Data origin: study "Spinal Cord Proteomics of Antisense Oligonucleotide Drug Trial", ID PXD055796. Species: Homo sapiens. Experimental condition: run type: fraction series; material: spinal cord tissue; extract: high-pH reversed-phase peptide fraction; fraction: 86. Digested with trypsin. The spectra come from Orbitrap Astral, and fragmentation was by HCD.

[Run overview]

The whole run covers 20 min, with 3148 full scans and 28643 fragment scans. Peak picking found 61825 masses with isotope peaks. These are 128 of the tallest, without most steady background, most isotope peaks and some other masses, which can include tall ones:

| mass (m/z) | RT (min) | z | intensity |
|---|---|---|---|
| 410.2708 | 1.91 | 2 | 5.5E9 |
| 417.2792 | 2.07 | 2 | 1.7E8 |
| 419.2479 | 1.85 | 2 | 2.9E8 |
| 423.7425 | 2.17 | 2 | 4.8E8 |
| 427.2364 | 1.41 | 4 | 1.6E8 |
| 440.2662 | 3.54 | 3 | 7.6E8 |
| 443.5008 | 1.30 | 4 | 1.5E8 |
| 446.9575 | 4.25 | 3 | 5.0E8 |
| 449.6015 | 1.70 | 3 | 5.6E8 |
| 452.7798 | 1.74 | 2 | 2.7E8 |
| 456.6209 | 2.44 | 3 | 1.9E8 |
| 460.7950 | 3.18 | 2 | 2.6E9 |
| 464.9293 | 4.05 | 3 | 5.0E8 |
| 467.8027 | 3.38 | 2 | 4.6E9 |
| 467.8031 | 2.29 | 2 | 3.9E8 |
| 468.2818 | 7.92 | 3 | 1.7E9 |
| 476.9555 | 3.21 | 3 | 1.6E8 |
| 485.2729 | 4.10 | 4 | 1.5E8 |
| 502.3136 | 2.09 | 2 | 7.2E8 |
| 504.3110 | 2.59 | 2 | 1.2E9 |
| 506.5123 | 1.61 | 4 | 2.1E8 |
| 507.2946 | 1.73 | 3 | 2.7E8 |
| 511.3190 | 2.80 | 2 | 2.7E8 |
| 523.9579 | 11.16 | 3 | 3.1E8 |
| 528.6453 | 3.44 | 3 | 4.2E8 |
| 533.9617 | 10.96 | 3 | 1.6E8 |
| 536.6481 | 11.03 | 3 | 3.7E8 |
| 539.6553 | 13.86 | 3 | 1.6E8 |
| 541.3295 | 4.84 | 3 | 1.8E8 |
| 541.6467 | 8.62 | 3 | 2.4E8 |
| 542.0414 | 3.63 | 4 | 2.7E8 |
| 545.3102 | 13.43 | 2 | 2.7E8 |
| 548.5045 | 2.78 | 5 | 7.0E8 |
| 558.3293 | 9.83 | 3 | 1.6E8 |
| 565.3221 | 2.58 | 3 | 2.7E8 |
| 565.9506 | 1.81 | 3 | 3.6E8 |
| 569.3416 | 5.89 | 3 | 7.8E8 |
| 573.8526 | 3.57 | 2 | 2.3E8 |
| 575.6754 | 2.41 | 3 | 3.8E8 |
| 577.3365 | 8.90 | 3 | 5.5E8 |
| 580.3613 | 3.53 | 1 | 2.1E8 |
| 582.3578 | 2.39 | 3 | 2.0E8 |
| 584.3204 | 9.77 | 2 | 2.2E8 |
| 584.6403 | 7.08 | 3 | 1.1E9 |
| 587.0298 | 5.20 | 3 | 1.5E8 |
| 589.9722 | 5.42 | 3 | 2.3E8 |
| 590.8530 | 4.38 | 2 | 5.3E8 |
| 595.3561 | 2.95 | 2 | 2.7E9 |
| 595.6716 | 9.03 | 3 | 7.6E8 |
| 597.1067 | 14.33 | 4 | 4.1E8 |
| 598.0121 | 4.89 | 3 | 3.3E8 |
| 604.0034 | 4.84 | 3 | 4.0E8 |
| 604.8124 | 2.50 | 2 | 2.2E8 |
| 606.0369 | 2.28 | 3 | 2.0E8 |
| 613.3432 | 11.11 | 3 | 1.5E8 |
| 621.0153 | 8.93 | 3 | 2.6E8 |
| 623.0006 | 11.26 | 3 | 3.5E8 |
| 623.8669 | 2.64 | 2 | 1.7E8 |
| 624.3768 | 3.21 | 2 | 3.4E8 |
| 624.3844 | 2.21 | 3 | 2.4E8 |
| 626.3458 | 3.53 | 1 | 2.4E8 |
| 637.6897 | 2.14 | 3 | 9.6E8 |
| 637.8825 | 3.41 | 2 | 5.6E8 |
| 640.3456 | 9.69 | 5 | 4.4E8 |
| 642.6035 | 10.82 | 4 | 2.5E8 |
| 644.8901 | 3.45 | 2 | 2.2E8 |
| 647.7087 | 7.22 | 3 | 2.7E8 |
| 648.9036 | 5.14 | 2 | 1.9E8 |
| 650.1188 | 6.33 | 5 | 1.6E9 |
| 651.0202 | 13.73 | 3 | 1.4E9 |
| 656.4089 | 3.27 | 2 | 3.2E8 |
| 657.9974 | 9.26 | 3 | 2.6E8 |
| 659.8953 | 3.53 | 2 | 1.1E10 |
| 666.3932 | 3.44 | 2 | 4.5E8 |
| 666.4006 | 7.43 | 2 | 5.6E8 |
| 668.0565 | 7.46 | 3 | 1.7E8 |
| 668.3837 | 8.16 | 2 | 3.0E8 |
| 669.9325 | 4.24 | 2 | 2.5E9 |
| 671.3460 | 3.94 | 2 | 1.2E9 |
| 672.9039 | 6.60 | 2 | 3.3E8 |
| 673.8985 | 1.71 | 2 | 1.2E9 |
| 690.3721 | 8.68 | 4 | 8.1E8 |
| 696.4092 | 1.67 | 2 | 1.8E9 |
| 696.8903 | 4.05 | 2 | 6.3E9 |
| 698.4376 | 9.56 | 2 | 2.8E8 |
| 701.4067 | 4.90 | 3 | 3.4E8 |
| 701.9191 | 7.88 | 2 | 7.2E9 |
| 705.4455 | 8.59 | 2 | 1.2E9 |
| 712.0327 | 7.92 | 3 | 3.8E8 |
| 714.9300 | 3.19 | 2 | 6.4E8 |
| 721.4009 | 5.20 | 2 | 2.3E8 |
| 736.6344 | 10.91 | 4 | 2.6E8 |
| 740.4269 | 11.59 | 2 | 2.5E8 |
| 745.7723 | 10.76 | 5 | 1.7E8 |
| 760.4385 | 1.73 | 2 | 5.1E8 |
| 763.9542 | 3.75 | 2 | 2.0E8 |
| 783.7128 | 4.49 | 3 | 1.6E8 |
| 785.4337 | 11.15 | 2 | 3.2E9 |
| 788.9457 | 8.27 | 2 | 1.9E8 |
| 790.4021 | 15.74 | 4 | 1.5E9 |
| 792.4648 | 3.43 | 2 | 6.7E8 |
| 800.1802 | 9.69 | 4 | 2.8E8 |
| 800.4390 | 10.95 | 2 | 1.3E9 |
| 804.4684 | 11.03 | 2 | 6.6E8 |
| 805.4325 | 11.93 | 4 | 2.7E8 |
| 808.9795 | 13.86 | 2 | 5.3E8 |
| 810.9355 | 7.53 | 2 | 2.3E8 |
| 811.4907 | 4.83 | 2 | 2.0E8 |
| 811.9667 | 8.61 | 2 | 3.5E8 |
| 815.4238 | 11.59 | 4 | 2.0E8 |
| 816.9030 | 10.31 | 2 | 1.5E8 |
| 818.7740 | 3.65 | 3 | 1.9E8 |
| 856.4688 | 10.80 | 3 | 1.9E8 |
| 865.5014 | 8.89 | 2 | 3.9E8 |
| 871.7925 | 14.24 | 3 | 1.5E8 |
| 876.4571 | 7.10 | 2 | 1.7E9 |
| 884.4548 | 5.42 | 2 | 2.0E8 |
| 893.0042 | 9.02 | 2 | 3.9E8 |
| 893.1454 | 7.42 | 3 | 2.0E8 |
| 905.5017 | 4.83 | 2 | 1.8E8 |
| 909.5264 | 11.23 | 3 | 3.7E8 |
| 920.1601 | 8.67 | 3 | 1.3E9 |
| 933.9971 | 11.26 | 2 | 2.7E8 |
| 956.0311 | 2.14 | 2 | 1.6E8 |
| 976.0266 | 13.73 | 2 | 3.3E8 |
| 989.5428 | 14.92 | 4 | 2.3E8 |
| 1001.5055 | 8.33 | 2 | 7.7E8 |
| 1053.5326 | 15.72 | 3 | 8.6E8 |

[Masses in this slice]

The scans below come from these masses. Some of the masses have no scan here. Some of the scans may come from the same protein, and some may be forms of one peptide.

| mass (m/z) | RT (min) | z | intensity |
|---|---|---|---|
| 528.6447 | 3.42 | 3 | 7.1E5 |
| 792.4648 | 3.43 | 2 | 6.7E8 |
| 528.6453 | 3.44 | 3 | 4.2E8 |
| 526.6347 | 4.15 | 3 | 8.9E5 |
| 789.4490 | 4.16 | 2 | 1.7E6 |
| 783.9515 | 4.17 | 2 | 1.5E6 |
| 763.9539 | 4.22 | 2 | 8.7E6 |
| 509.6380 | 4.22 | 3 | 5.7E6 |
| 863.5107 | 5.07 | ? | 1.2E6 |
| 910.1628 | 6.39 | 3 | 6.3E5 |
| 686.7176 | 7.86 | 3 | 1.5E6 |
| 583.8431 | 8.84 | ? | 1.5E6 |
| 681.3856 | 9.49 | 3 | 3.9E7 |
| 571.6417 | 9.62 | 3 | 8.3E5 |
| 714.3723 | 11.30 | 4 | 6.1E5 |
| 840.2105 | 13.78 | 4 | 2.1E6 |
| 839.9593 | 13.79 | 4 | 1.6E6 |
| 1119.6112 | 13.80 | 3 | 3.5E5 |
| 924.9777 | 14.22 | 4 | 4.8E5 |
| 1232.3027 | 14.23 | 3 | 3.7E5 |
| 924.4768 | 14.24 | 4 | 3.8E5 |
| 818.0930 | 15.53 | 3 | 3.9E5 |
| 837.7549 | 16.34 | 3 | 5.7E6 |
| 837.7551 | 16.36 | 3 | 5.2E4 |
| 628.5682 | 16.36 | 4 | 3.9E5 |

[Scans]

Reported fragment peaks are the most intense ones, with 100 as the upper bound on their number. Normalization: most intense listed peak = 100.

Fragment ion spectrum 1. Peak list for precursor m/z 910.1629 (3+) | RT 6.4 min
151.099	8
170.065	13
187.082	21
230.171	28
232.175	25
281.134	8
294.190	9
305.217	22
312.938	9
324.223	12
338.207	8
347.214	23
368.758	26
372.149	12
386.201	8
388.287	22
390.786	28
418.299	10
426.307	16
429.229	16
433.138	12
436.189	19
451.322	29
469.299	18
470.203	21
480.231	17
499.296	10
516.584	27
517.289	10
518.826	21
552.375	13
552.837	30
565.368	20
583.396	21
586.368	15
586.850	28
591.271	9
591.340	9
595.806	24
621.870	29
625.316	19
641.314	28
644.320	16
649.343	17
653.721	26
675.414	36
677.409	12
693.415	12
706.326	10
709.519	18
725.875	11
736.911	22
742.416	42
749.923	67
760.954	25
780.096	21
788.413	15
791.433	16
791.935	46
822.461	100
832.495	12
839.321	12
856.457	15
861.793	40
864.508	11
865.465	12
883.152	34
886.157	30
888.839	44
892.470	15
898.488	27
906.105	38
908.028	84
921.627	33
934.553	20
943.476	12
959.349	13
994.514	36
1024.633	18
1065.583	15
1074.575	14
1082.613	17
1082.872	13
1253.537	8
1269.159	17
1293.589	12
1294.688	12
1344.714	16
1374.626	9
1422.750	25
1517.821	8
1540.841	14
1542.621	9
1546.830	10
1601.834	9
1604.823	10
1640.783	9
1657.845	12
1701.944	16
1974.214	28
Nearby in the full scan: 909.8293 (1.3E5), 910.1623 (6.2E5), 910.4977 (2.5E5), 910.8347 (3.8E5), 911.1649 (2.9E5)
Suggested sequence: (+304.21)-K(+304.21)AESFAQEM(+15.99)FIEQNK(+304.21)
Conf.: 90%
Protein: Shootin-1 (SHTN1, A0MZ66)
Labelled peaks:
451.322,y1+
565.368,y2+
693.415,y3+
347.214,y3++
822.461,y4+
1082.613,y6+
469.299,b3++
1024.633,b4+
621.870,b6++
675.414,y3-H2O+
1065.583,y6-NH3+
1294.688,y8-CH4SO+
1422.750,y9-CH4SO+
709.519,a1+

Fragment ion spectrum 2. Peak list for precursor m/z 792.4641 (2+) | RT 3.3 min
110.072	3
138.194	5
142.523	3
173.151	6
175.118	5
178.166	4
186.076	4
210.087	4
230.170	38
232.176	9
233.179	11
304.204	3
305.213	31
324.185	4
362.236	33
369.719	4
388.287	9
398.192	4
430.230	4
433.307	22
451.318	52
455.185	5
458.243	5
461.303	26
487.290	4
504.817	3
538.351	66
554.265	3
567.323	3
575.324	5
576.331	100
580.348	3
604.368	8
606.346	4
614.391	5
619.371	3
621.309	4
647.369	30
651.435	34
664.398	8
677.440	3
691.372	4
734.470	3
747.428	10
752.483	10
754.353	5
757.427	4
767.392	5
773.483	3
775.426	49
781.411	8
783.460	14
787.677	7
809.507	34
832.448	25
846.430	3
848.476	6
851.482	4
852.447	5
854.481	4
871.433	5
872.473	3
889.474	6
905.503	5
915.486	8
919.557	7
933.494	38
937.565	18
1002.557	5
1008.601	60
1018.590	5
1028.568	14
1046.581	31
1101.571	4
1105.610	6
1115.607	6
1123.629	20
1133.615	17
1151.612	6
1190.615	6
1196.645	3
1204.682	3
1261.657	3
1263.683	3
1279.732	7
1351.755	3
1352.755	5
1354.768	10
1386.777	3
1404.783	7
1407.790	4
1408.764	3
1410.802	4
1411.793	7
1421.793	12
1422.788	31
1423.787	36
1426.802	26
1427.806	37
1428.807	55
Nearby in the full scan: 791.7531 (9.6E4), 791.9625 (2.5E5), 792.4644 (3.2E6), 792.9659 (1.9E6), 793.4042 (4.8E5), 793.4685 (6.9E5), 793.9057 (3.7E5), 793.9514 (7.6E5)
Suggested sequence: (+304.21)-GVDAQGTLSK(+304.21)
Conf.: 99%
Protein: Myelin basic protein (MBP, P02686)
Labelled peaks:
451.318,y1+
538.351,y2+
651.435,y3+
752.483,y4+
809.507,y5+
937.565,y6+
1008.601,y7+
1123.629,y8+
362.236,b1+
461.303,b2+
576.331,b3+
647.369,b4+
775.426,b5+
832.448,b6+
933.494,b7+
1046.581,b8+
1133.615,b9+
734.470,y4-H2O+
919.557,y6-H2O+
1105.610,y8-H2O+
1204.682,y9-H2O+
915.486,b7-H2O+
1028.568,b8-H2O+
1115.607,b9-H2O+
433.307,a2+
619.371,a4+
747.428,a5+
905.503,a7+
1018.590,a8+
783.460,prec-H2O++
305.213,tag ion

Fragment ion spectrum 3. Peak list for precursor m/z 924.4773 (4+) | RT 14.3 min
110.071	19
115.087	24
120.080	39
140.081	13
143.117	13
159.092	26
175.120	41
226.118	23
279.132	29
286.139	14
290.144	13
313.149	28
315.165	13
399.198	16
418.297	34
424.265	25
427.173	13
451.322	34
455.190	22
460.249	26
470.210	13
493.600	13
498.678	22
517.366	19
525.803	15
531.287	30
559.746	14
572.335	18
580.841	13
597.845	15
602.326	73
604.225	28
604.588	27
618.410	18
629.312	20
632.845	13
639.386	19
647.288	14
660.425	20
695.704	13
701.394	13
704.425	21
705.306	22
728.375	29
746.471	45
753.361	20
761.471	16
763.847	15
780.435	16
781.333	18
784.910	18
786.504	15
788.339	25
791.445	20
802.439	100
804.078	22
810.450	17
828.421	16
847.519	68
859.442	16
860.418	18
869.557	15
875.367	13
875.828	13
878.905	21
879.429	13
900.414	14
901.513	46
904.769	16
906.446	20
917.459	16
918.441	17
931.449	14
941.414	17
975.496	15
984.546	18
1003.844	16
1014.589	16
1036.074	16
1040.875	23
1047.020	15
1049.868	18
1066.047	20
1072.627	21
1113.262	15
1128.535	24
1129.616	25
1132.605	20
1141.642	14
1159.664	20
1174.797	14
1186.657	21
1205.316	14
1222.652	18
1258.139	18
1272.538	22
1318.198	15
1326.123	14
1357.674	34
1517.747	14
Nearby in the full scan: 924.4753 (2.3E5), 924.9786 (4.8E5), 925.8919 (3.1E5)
Suggested sequence: (+304.21)-IVTQTPQSPSQNMFTINSETGDIVTVAAGLDR
Conf.: 99%
Protein: Cadherin-4 (CDH4, P55283)
Labelled peaks:
175.120,y1+
290.144,y2+
460.249,y4+
531.287,y5+
602.326,y6+
701.394,y7+
802.439,y8+
901.513,y9+
1014.589,y10+
1129.616,y11+
418.297,b1+
517.366,b2+
618.410,b3+
746.471,b4+
847.519,b5+
1072.627,b7+
1159.664,b8+
1047.020,y20-NH3++
1141.642,b8-H2O+
286.139,GDI internal
313.149,PQS internal
315.165,INS internal
120.080,imm F

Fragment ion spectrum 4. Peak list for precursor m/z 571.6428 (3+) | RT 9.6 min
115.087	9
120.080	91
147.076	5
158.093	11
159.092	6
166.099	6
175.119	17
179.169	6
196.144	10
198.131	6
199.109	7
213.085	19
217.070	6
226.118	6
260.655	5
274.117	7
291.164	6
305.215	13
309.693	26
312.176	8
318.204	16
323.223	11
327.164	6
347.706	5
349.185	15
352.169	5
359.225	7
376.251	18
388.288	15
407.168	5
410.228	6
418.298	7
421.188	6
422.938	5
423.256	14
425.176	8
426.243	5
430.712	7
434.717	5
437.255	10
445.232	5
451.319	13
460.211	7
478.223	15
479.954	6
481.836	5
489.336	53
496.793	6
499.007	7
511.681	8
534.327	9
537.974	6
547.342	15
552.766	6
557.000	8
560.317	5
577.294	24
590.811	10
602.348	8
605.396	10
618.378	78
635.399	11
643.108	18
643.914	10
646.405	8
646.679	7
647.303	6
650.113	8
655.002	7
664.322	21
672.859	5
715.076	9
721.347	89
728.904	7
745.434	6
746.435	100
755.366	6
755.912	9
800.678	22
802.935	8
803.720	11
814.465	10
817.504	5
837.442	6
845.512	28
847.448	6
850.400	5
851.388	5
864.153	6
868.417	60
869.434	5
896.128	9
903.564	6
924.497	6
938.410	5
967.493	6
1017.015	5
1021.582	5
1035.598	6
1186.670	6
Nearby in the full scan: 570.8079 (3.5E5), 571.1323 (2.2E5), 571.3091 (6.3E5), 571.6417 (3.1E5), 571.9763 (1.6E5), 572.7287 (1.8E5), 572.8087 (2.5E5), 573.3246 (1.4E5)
Suggested sequence: (+304.21)-ALEQVFGSVESSR
Conf.: 99%
Protein: Paraneoplastic antigen Ma1 (PNMA1, Q8ND90)
Labelled peaks:
175.119,y1+
349.185,y3+
478.223,y4+
577.294,y5+
664.322,y6+
721.347,y7+
868.417,y8+
434.717,y8++
967.493,y9+
376.251,b1+
489.336,b2+
618.378,b3+
746.435,b4+
845.512,b5+
158.093,y1-NH3+
460.211,y4-H2O+
647.303,y6-NH3+
352.169,y7-H2O++
850.400,y8-H2O+
851.388,y8-NH3+
120.080,imm F
305.215,tag ion

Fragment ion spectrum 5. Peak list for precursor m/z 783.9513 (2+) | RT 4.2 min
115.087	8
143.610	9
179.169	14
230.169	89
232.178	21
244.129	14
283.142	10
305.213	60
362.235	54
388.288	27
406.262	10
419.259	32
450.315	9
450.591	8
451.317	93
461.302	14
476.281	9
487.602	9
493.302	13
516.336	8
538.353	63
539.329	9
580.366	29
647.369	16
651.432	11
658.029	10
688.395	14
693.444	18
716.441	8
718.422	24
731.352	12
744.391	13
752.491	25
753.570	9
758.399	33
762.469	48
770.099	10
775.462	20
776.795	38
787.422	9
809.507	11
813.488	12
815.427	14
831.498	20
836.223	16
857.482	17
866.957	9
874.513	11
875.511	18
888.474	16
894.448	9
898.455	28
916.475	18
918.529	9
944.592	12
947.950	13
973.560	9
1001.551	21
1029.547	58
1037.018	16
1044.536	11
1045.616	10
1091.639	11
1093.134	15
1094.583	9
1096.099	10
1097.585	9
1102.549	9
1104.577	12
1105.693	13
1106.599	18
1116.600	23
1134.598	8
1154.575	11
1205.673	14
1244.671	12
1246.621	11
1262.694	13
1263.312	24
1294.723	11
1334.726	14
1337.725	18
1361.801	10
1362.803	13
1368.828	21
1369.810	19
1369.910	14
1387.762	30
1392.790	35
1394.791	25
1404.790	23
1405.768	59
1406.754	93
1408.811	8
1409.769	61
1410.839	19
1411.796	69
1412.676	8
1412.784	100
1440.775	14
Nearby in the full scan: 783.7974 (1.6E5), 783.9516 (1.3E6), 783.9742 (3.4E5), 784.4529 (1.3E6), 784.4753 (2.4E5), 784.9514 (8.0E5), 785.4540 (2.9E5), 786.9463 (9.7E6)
Compared with scan 2, the neutral mass is about 17.03 Da lighter. Shared peaks include that scan's b1+, b2+, b4+, y1+, y2+, y3+, y4+ and y5+. Moved by the same mass: scan 2's b5+ to 758.399, b6+ to 815.427, b7+ to 916.475, b8+ to 1029.547, b9+ to 1116.600.
Suggested sequence: (+304.21)-GVDAQ(-17.03)GTLSK(+304.21)
Conf.: 90%
Protein: Myelin basic protein (MBP, P02686)
Labelled peaks:
451.317,y1+
538.353,y2+
651.432,y3+
752.491,y4+
809.507,y5+
1106.599,y8+
1205.673,y9+
362.235,b1+
461.302,b2+
647.369,b4+
758.399,b5+
815.427,b6+
916.475,b7+
1029.547,b8+
1116.600,b9+
973.560,y7-H2O+
898.455,b7-H2O+
888.474,a7+
305.213,tag ion

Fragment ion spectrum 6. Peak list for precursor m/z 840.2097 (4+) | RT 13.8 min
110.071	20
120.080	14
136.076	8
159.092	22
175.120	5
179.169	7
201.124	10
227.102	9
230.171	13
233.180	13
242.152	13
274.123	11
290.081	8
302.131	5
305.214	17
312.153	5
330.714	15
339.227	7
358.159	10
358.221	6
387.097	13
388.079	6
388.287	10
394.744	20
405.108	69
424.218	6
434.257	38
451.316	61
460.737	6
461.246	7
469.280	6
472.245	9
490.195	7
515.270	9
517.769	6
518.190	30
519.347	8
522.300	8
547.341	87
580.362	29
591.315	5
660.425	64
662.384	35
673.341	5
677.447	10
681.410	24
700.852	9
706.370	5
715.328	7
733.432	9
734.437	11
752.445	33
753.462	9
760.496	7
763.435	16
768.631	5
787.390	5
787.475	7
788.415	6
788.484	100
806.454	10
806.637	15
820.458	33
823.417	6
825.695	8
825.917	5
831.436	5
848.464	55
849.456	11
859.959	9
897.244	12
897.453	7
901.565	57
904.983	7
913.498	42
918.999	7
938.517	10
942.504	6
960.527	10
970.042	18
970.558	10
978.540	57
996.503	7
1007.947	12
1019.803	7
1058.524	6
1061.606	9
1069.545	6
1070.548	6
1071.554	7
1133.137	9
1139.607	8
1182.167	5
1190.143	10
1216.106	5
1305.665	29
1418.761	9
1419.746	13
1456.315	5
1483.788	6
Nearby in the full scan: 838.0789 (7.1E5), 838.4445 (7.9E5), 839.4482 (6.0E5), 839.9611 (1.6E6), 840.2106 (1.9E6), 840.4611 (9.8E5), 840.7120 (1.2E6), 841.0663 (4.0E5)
Suggested sequence: (+304.21)-ELLQLC(+57.02)EDLIWNK(+304.21)DPEATEK(+304.21) selected as M+1
Conf.: 99%
Protein: Methionine synthase (MTR, Q99707)
Labelled peaks:
451.316,y1+
580.362,y2+
681.410,y3+
752.445,y4+
978.540,y6+
763.435,y8++
820.458,y9++
913.498,y10++
970.042,y11++
434.257,b1+
547.341,b2+
660.425,b3+
788.484,b4+
901.565,b5+
1061.606,b6+
1305.665,b8+
1418.761,b9+
1190.143,b14++
734.437,y4-H2O+
960.527,y6-H2O+
904.983,y10-NH3++
1139.607,y14-H2O++
519.347,a2+
227.102,PE internal
242.152,LQ internal
274.123,LC(+57.02) internal
290.081,C(+57.02)E internal
358.159,EDL internal
387.097,C(+57.02)ED-H2O internal
405.108,C(+57.02)ED internal
518.190,LC(+57.02)ED internal
733.432,WNK(+304.21) internal
159.092,imm W
305.214,tag ion

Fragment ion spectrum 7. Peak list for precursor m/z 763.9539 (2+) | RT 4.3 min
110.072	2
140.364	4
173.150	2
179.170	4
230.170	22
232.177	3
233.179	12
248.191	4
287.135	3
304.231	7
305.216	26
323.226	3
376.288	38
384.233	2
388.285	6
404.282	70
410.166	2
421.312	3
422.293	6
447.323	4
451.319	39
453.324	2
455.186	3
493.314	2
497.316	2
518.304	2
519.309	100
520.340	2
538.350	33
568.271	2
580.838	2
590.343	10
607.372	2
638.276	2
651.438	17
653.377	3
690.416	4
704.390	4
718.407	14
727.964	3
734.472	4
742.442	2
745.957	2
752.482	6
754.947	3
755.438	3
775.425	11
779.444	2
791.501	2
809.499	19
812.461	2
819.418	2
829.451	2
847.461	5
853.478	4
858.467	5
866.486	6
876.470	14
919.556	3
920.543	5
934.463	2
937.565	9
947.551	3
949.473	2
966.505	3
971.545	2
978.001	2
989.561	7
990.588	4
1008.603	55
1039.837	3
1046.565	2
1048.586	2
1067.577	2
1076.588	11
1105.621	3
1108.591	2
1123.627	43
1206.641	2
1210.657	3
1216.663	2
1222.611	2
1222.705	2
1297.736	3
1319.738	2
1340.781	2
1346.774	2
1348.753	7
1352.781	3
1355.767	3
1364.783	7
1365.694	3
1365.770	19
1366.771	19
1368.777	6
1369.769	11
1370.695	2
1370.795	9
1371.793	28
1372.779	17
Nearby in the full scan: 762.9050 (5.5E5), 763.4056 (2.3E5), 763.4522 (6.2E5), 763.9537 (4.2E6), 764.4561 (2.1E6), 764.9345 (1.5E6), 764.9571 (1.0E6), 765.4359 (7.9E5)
Against scan 2, this peptide measures about 57.02 Da lighter. Recurring here: scan 2's y1+, y2+, y3+, y4+, y5+, y6+, y7+ and y8+. Moved by the same mass: scan 2's b2+ to 404.282 (b1+ here), b3+ to 519.309 (b2+ here), b4+ to 590.343 (b3+ here), b5+ to 718.407 (b4+ here), b6+ to 775.425 (b5+ here).
Suggested sequence: (+304.21)-VDAQGTLSK(+304.21)
Conf.: 99%
Protein: Myelin basic protein (MBP, P02686)
Labelled peaks:
451.319,y1+
538.350,y2+
651.438,y3+
752.482,y4+
809.499,y5+
937.565,y6+
1008.603,y7+
1123.627,y8+
404.282,b1+
519.309,b2+
590.343,b3+
718.407,b4+
775.425,b5+
876.470,b6+
989.561,b7+
1076.588,b8+
520.340,y2-H2O+
734.472,y4-H2O+
791.501,y5-H2O+
919.556,y6-H2O+
920.543,y6-NH3+
990.588,y7-H2O+
1105.621,y8-H2O+
858.467,b6-H2O+
971.545,b7-H2O+
376.288,a1+
754.947,prec-H2O++
755.438,prec-NH3++
287.135,QGT internal
305.216,tag ion

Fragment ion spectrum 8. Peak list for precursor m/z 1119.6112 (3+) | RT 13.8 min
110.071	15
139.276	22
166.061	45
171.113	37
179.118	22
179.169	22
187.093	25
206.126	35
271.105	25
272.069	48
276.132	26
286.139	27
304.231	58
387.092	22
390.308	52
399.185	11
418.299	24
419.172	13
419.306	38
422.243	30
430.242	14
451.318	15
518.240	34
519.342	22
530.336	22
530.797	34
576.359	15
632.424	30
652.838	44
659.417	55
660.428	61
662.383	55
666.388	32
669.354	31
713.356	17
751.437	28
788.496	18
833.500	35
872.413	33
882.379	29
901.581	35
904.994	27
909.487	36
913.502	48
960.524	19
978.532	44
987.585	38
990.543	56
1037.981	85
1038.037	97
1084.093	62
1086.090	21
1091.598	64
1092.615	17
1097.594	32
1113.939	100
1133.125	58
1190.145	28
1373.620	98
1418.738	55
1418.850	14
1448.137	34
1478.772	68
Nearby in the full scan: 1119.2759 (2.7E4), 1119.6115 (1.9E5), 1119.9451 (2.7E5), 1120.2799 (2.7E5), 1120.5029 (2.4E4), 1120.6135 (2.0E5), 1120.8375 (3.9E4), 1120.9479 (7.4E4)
Suggested sequence: (+304.21)-ELLQLC(+57.02)EDLIWNK(+304.21)DPEATEK(+304.21)
Conf.: 90%
Protein: Methionine synthase (MTR, Q99707)
Labelled peaks:
451.318,y1+
978.532,y6+
913.502,y10++
1084.093,y13++
660.428,b3+
788.496,b4+
901.581,b5+
1418.738,b9+
1190.145,b14++
960.524,y6-H2O+
904.994,y10-NH3++
519.342,a2+
632.424,a3+
1113.939,prec-NH3+++
399.185,PEAT internal

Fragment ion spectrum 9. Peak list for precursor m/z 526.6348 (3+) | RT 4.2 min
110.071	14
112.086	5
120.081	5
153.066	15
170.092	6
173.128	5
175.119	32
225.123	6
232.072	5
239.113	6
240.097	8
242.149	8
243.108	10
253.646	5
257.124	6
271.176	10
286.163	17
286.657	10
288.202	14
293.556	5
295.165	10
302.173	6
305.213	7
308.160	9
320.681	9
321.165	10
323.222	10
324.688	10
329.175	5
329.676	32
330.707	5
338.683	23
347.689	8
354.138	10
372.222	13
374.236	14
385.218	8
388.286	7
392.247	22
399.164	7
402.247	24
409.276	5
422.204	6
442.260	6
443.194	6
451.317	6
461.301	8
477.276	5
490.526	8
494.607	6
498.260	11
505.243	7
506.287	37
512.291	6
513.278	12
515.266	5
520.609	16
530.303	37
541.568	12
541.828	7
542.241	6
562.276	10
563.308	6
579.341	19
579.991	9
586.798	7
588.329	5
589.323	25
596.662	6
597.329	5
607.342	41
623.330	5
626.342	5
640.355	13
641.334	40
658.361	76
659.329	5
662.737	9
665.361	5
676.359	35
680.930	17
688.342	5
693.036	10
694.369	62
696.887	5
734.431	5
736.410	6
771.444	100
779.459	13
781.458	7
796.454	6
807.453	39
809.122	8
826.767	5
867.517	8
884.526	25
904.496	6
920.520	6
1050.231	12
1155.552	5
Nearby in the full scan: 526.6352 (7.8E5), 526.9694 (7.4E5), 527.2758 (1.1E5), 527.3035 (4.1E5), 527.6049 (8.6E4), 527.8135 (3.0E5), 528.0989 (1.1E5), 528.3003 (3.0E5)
Suggested sequence: (+304.21)-SNTSLLQQNLR
Conf.: 99%
Protein: Dedicator of cytokinesis protein 1 (DOCK1, Q14185)
Labelled peaks:
175.119,y1+
288.202,y2+
402.247,y3+
530.303,y4+
658.361,y5+
771.444,y6+
884.526,y7+
392.247,b1+
506.287,b2+
607.342,b3+
694.369,b4+
807.453,b5+
920.520,b6+
271.176,y2-NH3+
385.218,y3-NH3+
512.291,y4-H2O+
513.278,y4-NH3+
641.334,y5-NH3+
867.517,y7-NH3+
477.276,y8-H2O++
589.323,b3-H2O+
676.359,b4-H2O+
579.341,a3+
779.459,a5+
242.149,LQ internal
243.108,QN internal
257.124,QQ internal
302.173,TSL internal
112.086,imm R-NH3
305.213,tag ion

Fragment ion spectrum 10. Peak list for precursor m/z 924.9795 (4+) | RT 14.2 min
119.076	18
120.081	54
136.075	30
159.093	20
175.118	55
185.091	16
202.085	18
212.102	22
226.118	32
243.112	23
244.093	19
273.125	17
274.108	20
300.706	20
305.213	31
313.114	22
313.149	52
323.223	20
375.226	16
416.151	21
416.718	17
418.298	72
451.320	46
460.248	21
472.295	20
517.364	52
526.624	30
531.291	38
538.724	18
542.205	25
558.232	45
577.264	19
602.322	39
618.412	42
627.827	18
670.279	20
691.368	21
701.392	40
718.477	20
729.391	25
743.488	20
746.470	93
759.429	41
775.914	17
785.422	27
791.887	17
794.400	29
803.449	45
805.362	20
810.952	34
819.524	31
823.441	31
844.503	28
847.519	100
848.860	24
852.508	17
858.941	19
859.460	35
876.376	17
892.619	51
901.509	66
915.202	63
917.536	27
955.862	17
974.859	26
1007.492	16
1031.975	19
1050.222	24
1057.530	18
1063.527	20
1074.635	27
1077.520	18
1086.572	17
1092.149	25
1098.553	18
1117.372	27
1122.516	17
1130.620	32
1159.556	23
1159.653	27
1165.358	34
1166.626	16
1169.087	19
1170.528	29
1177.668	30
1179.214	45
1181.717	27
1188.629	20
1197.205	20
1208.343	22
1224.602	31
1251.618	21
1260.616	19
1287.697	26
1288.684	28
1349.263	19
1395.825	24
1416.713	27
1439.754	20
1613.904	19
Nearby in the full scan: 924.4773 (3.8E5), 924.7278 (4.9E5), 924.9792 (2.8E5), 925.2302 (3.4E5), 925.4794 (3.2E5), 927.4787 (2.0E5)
Suggested sequence: (+304.21)-IVTQTPQSPSQNMFTINSETGDIVTVAAGLDR selected as M+2
Conf.: 90%
Protein: Cadherin-4 (CDH4, P55283)
Labelled peaks:
175.118,y1+
460.248,y4+
531.291,y5+
602.322,y6+
701.392,y7+
901.509,y9+
1287.697,y13+
1416.713,y14+
418.298,b1+
517.364,b2+
618.412,b3+
746.470,b4+
847.519,b5+
1159.653,b8+
785.422,y8-NH3+
718.477,a4+
819.524,a5+
313.149,PQS internal
558.232,PSQNM internal
120.081,imm F
305.213,tag ion

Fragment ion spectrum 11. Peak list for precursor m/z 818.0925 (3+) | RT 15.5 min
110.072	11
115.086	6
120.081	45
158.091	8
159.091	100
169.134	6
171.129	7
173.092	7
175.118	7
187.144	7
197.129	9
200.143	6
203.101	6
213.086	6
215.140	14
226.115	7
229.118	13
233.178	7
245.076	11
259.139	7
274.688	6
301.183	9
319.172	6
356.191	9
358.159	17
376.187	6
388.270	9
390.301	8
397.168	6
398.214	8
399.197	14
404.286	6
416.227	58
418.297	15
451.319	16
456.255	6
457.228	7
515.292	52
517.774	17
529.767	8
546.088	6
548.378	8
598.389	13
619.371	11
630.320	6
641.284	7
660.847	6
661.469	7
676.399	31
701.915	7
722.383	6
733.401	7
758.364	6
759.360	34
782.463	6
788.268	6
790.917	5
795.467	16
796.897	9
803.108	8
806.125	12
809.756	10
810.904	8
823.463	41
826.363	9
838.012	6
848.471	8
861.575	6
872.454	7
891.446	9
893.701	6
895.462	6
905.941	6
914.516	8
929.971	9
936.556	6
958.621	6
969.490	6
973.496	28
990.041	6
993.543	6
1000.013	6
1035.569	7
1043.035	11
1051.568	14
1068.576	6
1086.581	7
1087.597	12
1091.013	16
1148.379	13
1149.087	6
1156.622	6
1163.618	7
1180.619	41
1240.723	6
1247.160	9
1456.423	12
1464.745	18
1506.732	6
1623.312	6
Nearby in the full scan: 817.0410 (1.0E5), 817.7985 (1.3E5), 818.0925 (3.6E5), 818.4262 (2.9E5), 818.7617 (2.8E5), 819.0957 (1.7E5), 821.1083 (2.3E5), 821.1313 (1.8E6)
Suggested sequence: (+304.21)-LNSGFLDEWLTLEDVPSGR
Conf.: 99%
Protein: Extended synaptotagmin-1 (ESYT1, Q9BSJ8)
Labelled peaks:
175.118,y1+
319.172,y3+
416.227,y4+
515.292,y5+
630.320,y6+
759.360,y7+
872.454,y8+
973.496,y9+
1086.581,y10+
418.297,b1+
619.371,b3+
676.399,b4+
823.463,b5+
936.556,b6+
1051.568,b7+
1180.619,b8+
158.091,y1-NH3+
398.214,y4-H2O+
399.197,y4-NH3+
1068.576,y10-H2O+
390.301,a1+
795.467,a5+
169.134,VP-CO internal
187.144,LT-CO internal
197.129,VP internal
215.140,LT internal
229.118,LD internal
245.076,DE internal
358.159,LDE internal
376.187,FLD internal
457.228,LEDV internal
120.081,imm F
159.091,imm W

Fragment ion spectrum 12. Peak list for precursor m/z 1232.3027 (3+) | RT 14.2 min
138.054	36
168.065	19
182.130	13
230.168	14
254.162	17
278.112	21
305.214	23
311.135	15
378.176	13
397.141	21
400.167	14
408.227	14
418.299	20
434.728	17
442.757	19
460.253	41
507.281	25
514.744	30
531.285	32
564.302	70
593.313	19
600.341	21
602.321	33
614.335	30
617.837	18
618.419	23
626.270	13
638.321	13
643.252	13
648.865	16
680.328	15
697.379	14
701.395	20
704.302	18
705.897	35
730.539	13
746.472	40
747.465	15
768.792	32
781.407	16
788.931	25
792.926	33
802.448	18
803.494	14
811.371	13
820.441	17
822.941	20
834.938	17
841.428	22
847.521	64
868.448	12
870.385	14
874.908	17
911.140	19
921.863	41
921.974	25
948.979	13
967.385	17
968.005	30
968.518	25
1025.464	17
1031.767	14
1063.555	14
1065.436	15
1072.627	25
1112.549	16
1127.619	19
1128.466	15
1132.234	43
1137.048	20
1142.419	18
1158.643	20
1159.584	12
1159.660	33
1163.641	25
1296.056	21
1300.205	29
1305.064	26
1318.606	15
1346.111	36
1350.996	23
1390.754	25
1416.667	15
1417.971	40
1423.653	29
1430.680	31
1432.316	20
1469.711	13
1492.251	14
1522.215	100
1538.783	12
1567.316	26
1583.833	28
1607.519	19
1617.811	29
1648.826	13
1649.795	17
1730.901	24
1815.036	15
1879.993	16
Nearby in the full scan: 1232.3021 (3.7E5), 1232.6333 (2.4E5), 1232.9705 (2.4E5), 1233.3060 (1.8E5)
Same neutral mass as scan 3, at another charge and at about the same time. Shared peaks include that scan's b5+, b7+, b8+, y4+, y5+, y6+, y7+ and y8+.
Suggested sequence: (+304.21)-IVTQTPQSPSQNMFTINSETGDIVTVAAGLDR
Conf.: 90%
Protein: Cadherin-4 (CDH4, P55283)
Labelled peaks:
460.253,y4+
531.285,y5+
602.321,y6+
701.395,y7+
802.448,y8+
1617.811,y16+
1730.901,y17+
1112.549,y21++
418.299,b1+
618.419,b3+
746.472,b4+
847.521,b5+
1072.627,b7+
1159.660,b8+
305.214,tag ion

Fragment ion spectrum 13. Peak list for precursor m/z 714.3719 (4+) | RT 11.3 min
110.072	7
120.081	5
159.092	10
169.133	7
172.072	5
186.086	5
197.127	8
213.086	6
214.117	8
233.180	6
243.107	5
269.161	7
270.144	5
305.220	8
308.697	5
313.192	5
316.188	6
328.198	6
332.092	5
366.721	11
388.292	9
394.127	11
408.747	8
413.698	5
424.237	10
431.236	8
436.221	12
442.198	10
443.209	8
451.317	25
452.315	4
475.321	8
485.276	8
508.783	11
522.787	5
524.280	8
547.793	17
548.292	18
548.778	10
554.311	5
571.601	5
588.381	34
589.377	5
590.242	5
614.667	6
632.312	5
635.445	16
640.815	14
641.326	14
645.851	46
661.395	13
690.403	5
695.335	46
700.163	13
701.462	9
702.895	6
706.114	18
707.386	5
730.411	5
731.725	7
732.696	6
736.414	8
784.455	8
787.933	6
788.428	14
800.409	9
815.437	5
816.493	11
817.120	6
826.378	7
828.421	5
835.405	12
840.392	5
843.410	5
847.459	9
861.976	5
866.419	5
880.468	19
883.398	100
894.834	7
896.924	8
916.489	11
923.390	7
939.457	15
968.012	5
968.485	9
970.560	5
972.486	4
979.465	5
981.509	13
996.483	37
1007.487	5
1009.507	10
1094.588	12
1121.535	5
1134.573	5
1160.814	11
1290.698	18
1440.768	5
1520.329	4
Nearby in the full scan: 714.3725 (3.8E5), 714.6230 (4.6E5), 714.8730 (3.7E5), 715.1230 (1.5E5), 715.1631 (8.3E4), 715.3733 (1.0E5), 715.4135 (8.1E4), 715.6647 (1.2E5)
Suggested sequence: (+304.21)-SGMDMGIVNAGNLPVYDDIHK(+304.21)
Conf.: 99%
Protein: Methionine synthase (MTR, Q99707)
Labelled peaks:
451.317,y1+
588.381,y2+
701.462,y3+
816.493,y4+
408.747,y4++
1094.588,y6+
547.793,y6++
1290.698,y8+
645.851,y8++
787.933,y11++
880.468,y13++
695.335,b4+
826.378,b5+
883.398,b6+
996.483,b7+
968.485,a7+
243.107,NAG internal
394.127,YDD internal
590.242,PVYDD internal
110.072,imm H
548.292,y6++ iso1

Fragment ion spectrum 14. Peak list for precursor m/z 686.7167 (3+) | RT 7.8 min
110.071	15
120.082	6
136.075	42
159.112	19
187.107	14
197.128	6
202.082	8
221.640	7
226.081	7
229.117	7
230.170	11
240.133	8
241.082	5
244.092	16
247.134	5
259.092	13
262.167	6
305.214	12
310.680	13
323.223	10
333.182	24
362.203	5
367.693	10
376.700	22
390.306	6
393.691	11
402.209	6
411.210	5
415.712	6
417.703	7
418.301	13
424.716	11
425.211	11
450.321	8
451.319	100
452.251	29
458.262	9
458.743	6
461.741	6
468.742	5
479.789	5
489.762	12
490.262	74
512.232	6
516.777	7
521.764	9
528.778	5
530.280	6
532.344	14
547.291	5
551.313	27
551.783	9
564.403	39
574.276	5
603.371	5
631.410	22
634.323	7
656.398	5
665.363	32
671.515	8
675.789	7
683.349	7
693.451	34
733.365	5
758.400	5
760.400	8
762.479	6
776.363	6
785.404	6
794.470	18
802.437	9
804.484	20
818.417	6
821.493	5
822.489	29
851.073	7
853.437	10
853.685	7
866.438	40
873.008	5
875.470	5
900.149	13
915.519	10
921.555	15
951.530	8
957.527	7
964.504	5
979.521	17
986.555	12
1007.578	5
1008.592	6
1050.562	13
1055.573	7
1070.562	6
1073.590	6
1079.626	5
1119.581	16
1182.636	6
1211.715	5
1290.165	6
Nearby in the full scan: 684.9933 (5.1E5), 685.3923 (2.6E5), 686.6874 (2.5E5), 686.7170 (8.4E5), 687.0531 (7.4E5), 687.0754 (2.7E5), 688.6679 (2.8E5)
Suggested sequence: (+304.21)-M(+15.99)VNSNLASVEELK(+304.21)
Conf.: 99%
Protein: Pyruvate dehydrogenase E1 component subunit alpha, somatic form, mitochondrial (PDHA1, P08559)
Labelled peaks:
451.319,y1+
564.403,y2+
693.451,y3+
822.489,y4+
921.555,y5+
1008.592,y6+
1079.626,y7+
452.251,b1+
551.313,b2+
665.363,b3+
866.438,b5+
979.521,b6+
1050.562,b7+
804.484,y4-H2O+
802.437,b5-CH4SO+
915.519,b6-CH4SO+
986.555,b7-CH4SO+
1073.590,b8-CH4SO+
1119.581,b8-H2O+
951.530,a6+
305.214,tag ion

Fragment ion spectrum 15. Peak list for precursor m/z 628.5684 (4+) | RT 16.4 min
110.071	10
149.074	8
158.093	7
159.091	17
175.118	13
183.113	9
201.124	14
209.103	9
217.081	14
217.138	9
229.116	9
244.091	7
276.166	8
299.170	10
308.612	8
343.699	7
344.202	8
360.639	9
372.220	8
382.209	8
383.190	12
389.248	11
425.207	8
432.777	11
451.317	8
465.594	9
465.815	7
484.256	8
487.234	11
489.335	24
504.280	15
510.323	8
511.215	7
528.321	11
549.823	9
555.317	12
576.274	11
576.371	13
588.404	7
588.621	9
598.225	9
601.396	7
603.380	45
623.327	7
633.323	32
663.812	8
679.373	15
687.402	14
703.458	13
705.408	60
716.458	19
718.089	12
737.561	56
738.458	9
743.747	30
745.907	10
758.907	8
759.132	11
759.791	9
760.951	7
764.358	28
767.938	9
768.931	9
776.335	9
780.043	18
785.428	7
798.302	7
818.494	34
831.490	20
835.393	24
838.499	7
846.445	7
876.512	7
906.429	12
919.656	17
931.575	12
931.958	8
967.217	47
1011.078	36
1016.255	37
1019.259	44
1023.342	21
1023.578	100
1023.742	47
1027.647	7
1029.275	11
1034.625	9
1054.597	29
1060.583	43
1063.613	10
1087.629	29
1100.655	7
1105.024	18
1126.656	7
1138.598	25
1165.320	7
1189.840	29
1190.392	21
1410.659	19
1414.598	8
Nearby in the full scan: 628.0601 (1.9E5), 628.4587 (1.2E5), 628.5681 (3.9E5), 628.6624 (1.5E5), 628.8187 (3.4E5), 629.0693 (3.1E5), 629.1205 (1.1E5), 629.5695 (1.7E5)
Suggested sequence: (+304.21)-LASEILMQNWDAAMEDLTR
Conf.: 99%
Protein: Eukaryotic translation initiation factor 3 subunit E (EIF3E, P60228)
Labelled peaks:
175.118,y1+
276.166,y2+
389.248,y3+
504.280,y4+
633.323,y5+
764.358,y6+
835.393,y7+
906.429,y8+
489.335,b2+
576.371,b3+
705.408,b4+
818.494,b5+
931.575,b6+
158.093,y1-NH3+
372.220,y3-NH3+
687.402,b4-H2O+
487.234,LMQN internal
159.091,imm W

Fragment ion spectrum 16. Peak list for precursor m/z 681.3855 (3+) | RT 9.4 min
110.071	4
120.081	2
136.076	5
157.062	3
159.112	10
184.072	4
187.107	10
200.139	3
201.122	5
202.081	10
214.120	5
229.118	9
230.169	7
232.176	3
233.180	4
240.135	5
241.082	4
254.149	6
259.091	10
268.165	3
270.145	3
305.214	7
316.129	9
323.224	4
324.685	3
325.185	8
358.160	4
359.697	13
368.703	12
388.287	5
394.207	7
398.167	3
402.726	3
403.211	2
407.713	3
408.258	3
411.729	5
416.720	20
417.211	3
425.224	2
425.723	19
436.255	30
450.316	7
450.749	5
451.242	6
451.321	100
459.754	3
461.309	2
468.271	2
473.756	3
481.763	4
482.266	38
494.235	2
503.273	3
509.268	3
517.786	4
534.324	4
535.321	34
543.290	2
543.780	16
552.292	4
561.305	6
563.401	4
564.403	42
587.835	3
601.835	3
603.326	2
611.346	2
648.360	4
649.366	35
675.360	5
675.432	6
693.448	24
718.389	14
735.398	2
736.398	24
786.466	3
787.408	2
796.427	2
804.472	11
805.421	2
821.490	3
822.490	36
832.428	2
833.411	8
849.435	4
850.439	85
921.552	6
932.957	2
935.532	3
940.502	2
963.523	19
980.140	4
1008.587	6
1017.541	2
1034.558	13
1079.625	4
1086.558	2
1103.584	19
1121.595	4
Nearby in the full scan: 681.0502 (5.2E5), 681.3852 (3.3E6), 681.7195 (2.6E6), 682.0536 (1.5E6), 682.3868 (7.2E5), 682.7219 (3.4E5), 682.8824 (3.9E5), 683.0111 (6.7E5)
Relative to scan 14, this peptide measures about 15.99 Da lighter. Recurring here: that scan's y1+, y2+, y3+, y4+, y5+, y6+ and y7+. Moved by the same mass: that scan's b1+ to 436.255, b2+ to 535.321, b3+ to 649.366, b5+ to 850.439, b6+ to 963.523.
Suggested sequence: (+304.21)-MVNSNLASVEELK(+304.21)
Conf.: 99%
Protein: Pyruvate dehydrogenase E1 component subunit alpha, somatic form, mitochondrial (PDHA1, P08559)
Labelled peaks:
451.321,y1+
564.403,y2+
693.448,y3+
822.490,y4+
921.552,y5+
1008.587,y6+
1079.625,y7+
436.255,b1+
535.321,b2+
649.366,b3+
736.398,b4+
850.439,b5+
963.523,b6+
1034.558,b7+
1121.595,b8+
675.432,y3-H2O+
804.472,y4-H2O+
718.389,b4-H2O+
832.428,b5-H2O+
833.411,b5-NH3+
1017.541,b7-NH3+
1103.584,b8-H2O+
408.258,a1+
935.532,a6+
159.112,SV-CO internal
184.072,NS-H2O internal
187.107,SV internal
201.122,VE-CO internal
202.081,NS internal
214.120,VN internal
229.118,VE internal
241.082,EE-H2O internal
259.091,EE internal
358.160,VEE internal
305.214,tag ion

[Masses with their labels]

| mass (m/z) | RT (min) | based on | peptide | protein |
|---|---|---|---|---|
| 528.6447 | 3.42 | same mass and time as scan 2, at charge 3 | (+304.21)-GVDAQGTLSK(+304.21) | MBP |
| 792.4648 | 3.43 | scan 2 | (+304.21)-GVDAQGTLSK(+304.21) | MBP |
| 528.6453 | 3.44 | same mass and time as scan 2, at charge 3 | (+304.21)-GVDAQGTLSK(+304.21) | MBP |
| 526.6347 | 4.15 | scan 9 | (+304.21)-SNTSLLQQNLR | DOCK1 |
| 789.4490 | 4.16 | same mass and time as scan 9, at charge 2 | (+304.21)-SNTSLLQQNLR | DOCK1 |
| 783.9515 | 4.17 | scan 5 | (+304.21)-GVDAQ(-17.03)GTLSK(+304.21) | MBP |
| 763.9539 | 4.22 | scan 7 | (+304.21)-VDAQGTLSK(+304.21) | MBP |
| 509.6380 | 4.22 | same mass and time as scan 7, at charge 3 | (+304.21)-VDAQGTLSK(+304.21) | MBP |
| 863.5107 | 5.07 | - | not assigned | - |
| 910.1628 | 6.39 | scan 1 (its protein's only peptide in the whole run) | (+304.21)-K(+304.21)AESFAQEM(+15.99)FIEQNK(+304.21) | SHTN1 (rests on one peptide) |
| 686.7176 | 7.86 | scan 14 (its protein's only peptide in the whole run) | (+304.21)-M(+15.99)VNSNLASVEELK(+304.21) | PDHA1 (rests on one peptide) |
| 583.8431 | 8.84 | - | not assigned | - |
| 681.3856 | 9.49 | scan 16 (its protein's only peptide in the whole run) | (+304.21)-MVNSNLASVEELK(+304.21) | PDHA1 (rests on one peptide) |
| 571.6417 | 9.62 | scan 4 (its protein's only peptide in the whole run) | (+304.21)-ALEQVFGSVESSR | PNMA1 (rests on one peptide) |
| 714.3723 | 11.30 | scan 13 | (+304.21)-SGMDMGIVNAGNLPVYDDIHK(+304.21) | MTR |
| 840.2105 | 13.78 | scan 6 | (+304.21)-ELLQLC(+57.02)EDLIWNK(+304.21)DPEATEK(+304.21) selected as M+1 | MTR |
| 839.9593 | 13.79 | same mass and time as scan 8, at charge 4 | (+304.21)-ELLQLC(+57.02)EDLIWNK(+304.21)DPEATEK(+304.21) | MTR |
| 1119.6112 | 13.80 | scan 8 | (+304.21)-ELLQLC(+57.02)EDLIWNK(+304.21)DPEATEK(+304.21) | MTR |
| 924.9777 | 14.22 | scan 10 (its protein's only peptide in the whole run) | (+304.21)-IVTQTPQSPSQNMFTINSETGDIVTVAAGLDR selected as M+2 | CDH4 (rests on one peptide) |
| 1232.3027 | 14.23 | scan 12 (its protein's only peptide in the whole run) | (+304.21)-IVTQTPQSPSQNMFTINSETGDIVTVAAGLDR | CDH4 (rests on one peptide) |
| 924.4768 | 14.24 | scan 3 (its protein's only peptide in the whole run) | (+304.21)-IVTQTPQSPSQNMFTINSETGDIVTVAAGLDR | CDH4 (rests on one peptide) |
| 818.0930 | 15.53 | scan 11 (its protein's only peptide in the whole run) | (+304.21)-LNSGFLDEWLTLEDVPSGR | ESYT1 (rests on one peptide) |
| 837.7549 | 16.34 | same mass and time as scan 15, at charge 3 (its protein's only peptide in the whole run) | (+304.21)-LASEILMQNWDAAMEDLTR | EIF3E (rests on one peptide) |
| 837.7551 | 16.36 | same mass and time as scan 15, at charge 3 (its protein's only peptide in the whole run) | (+304.21)-LASEILMQNWDAAMEDLTR | EIF3E (rests on one peptide) |
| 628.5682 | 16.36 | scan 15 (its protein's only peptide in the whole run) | (+304.21)-LASEILMQNWDAAMEDLTR | EIF3E (rests on one peptide) |

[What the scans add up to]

- Scans 2, 5 and 7: 2 peptides of Myelin basic protein (MBP, P02686). These scans cover residues 277-286 of its 304 residues.
- Scans 6, 8 and 13: 2 peptides of Methionine synthase (MTR, Q99707). These scans cover residues 605-645 of its 1265 residues.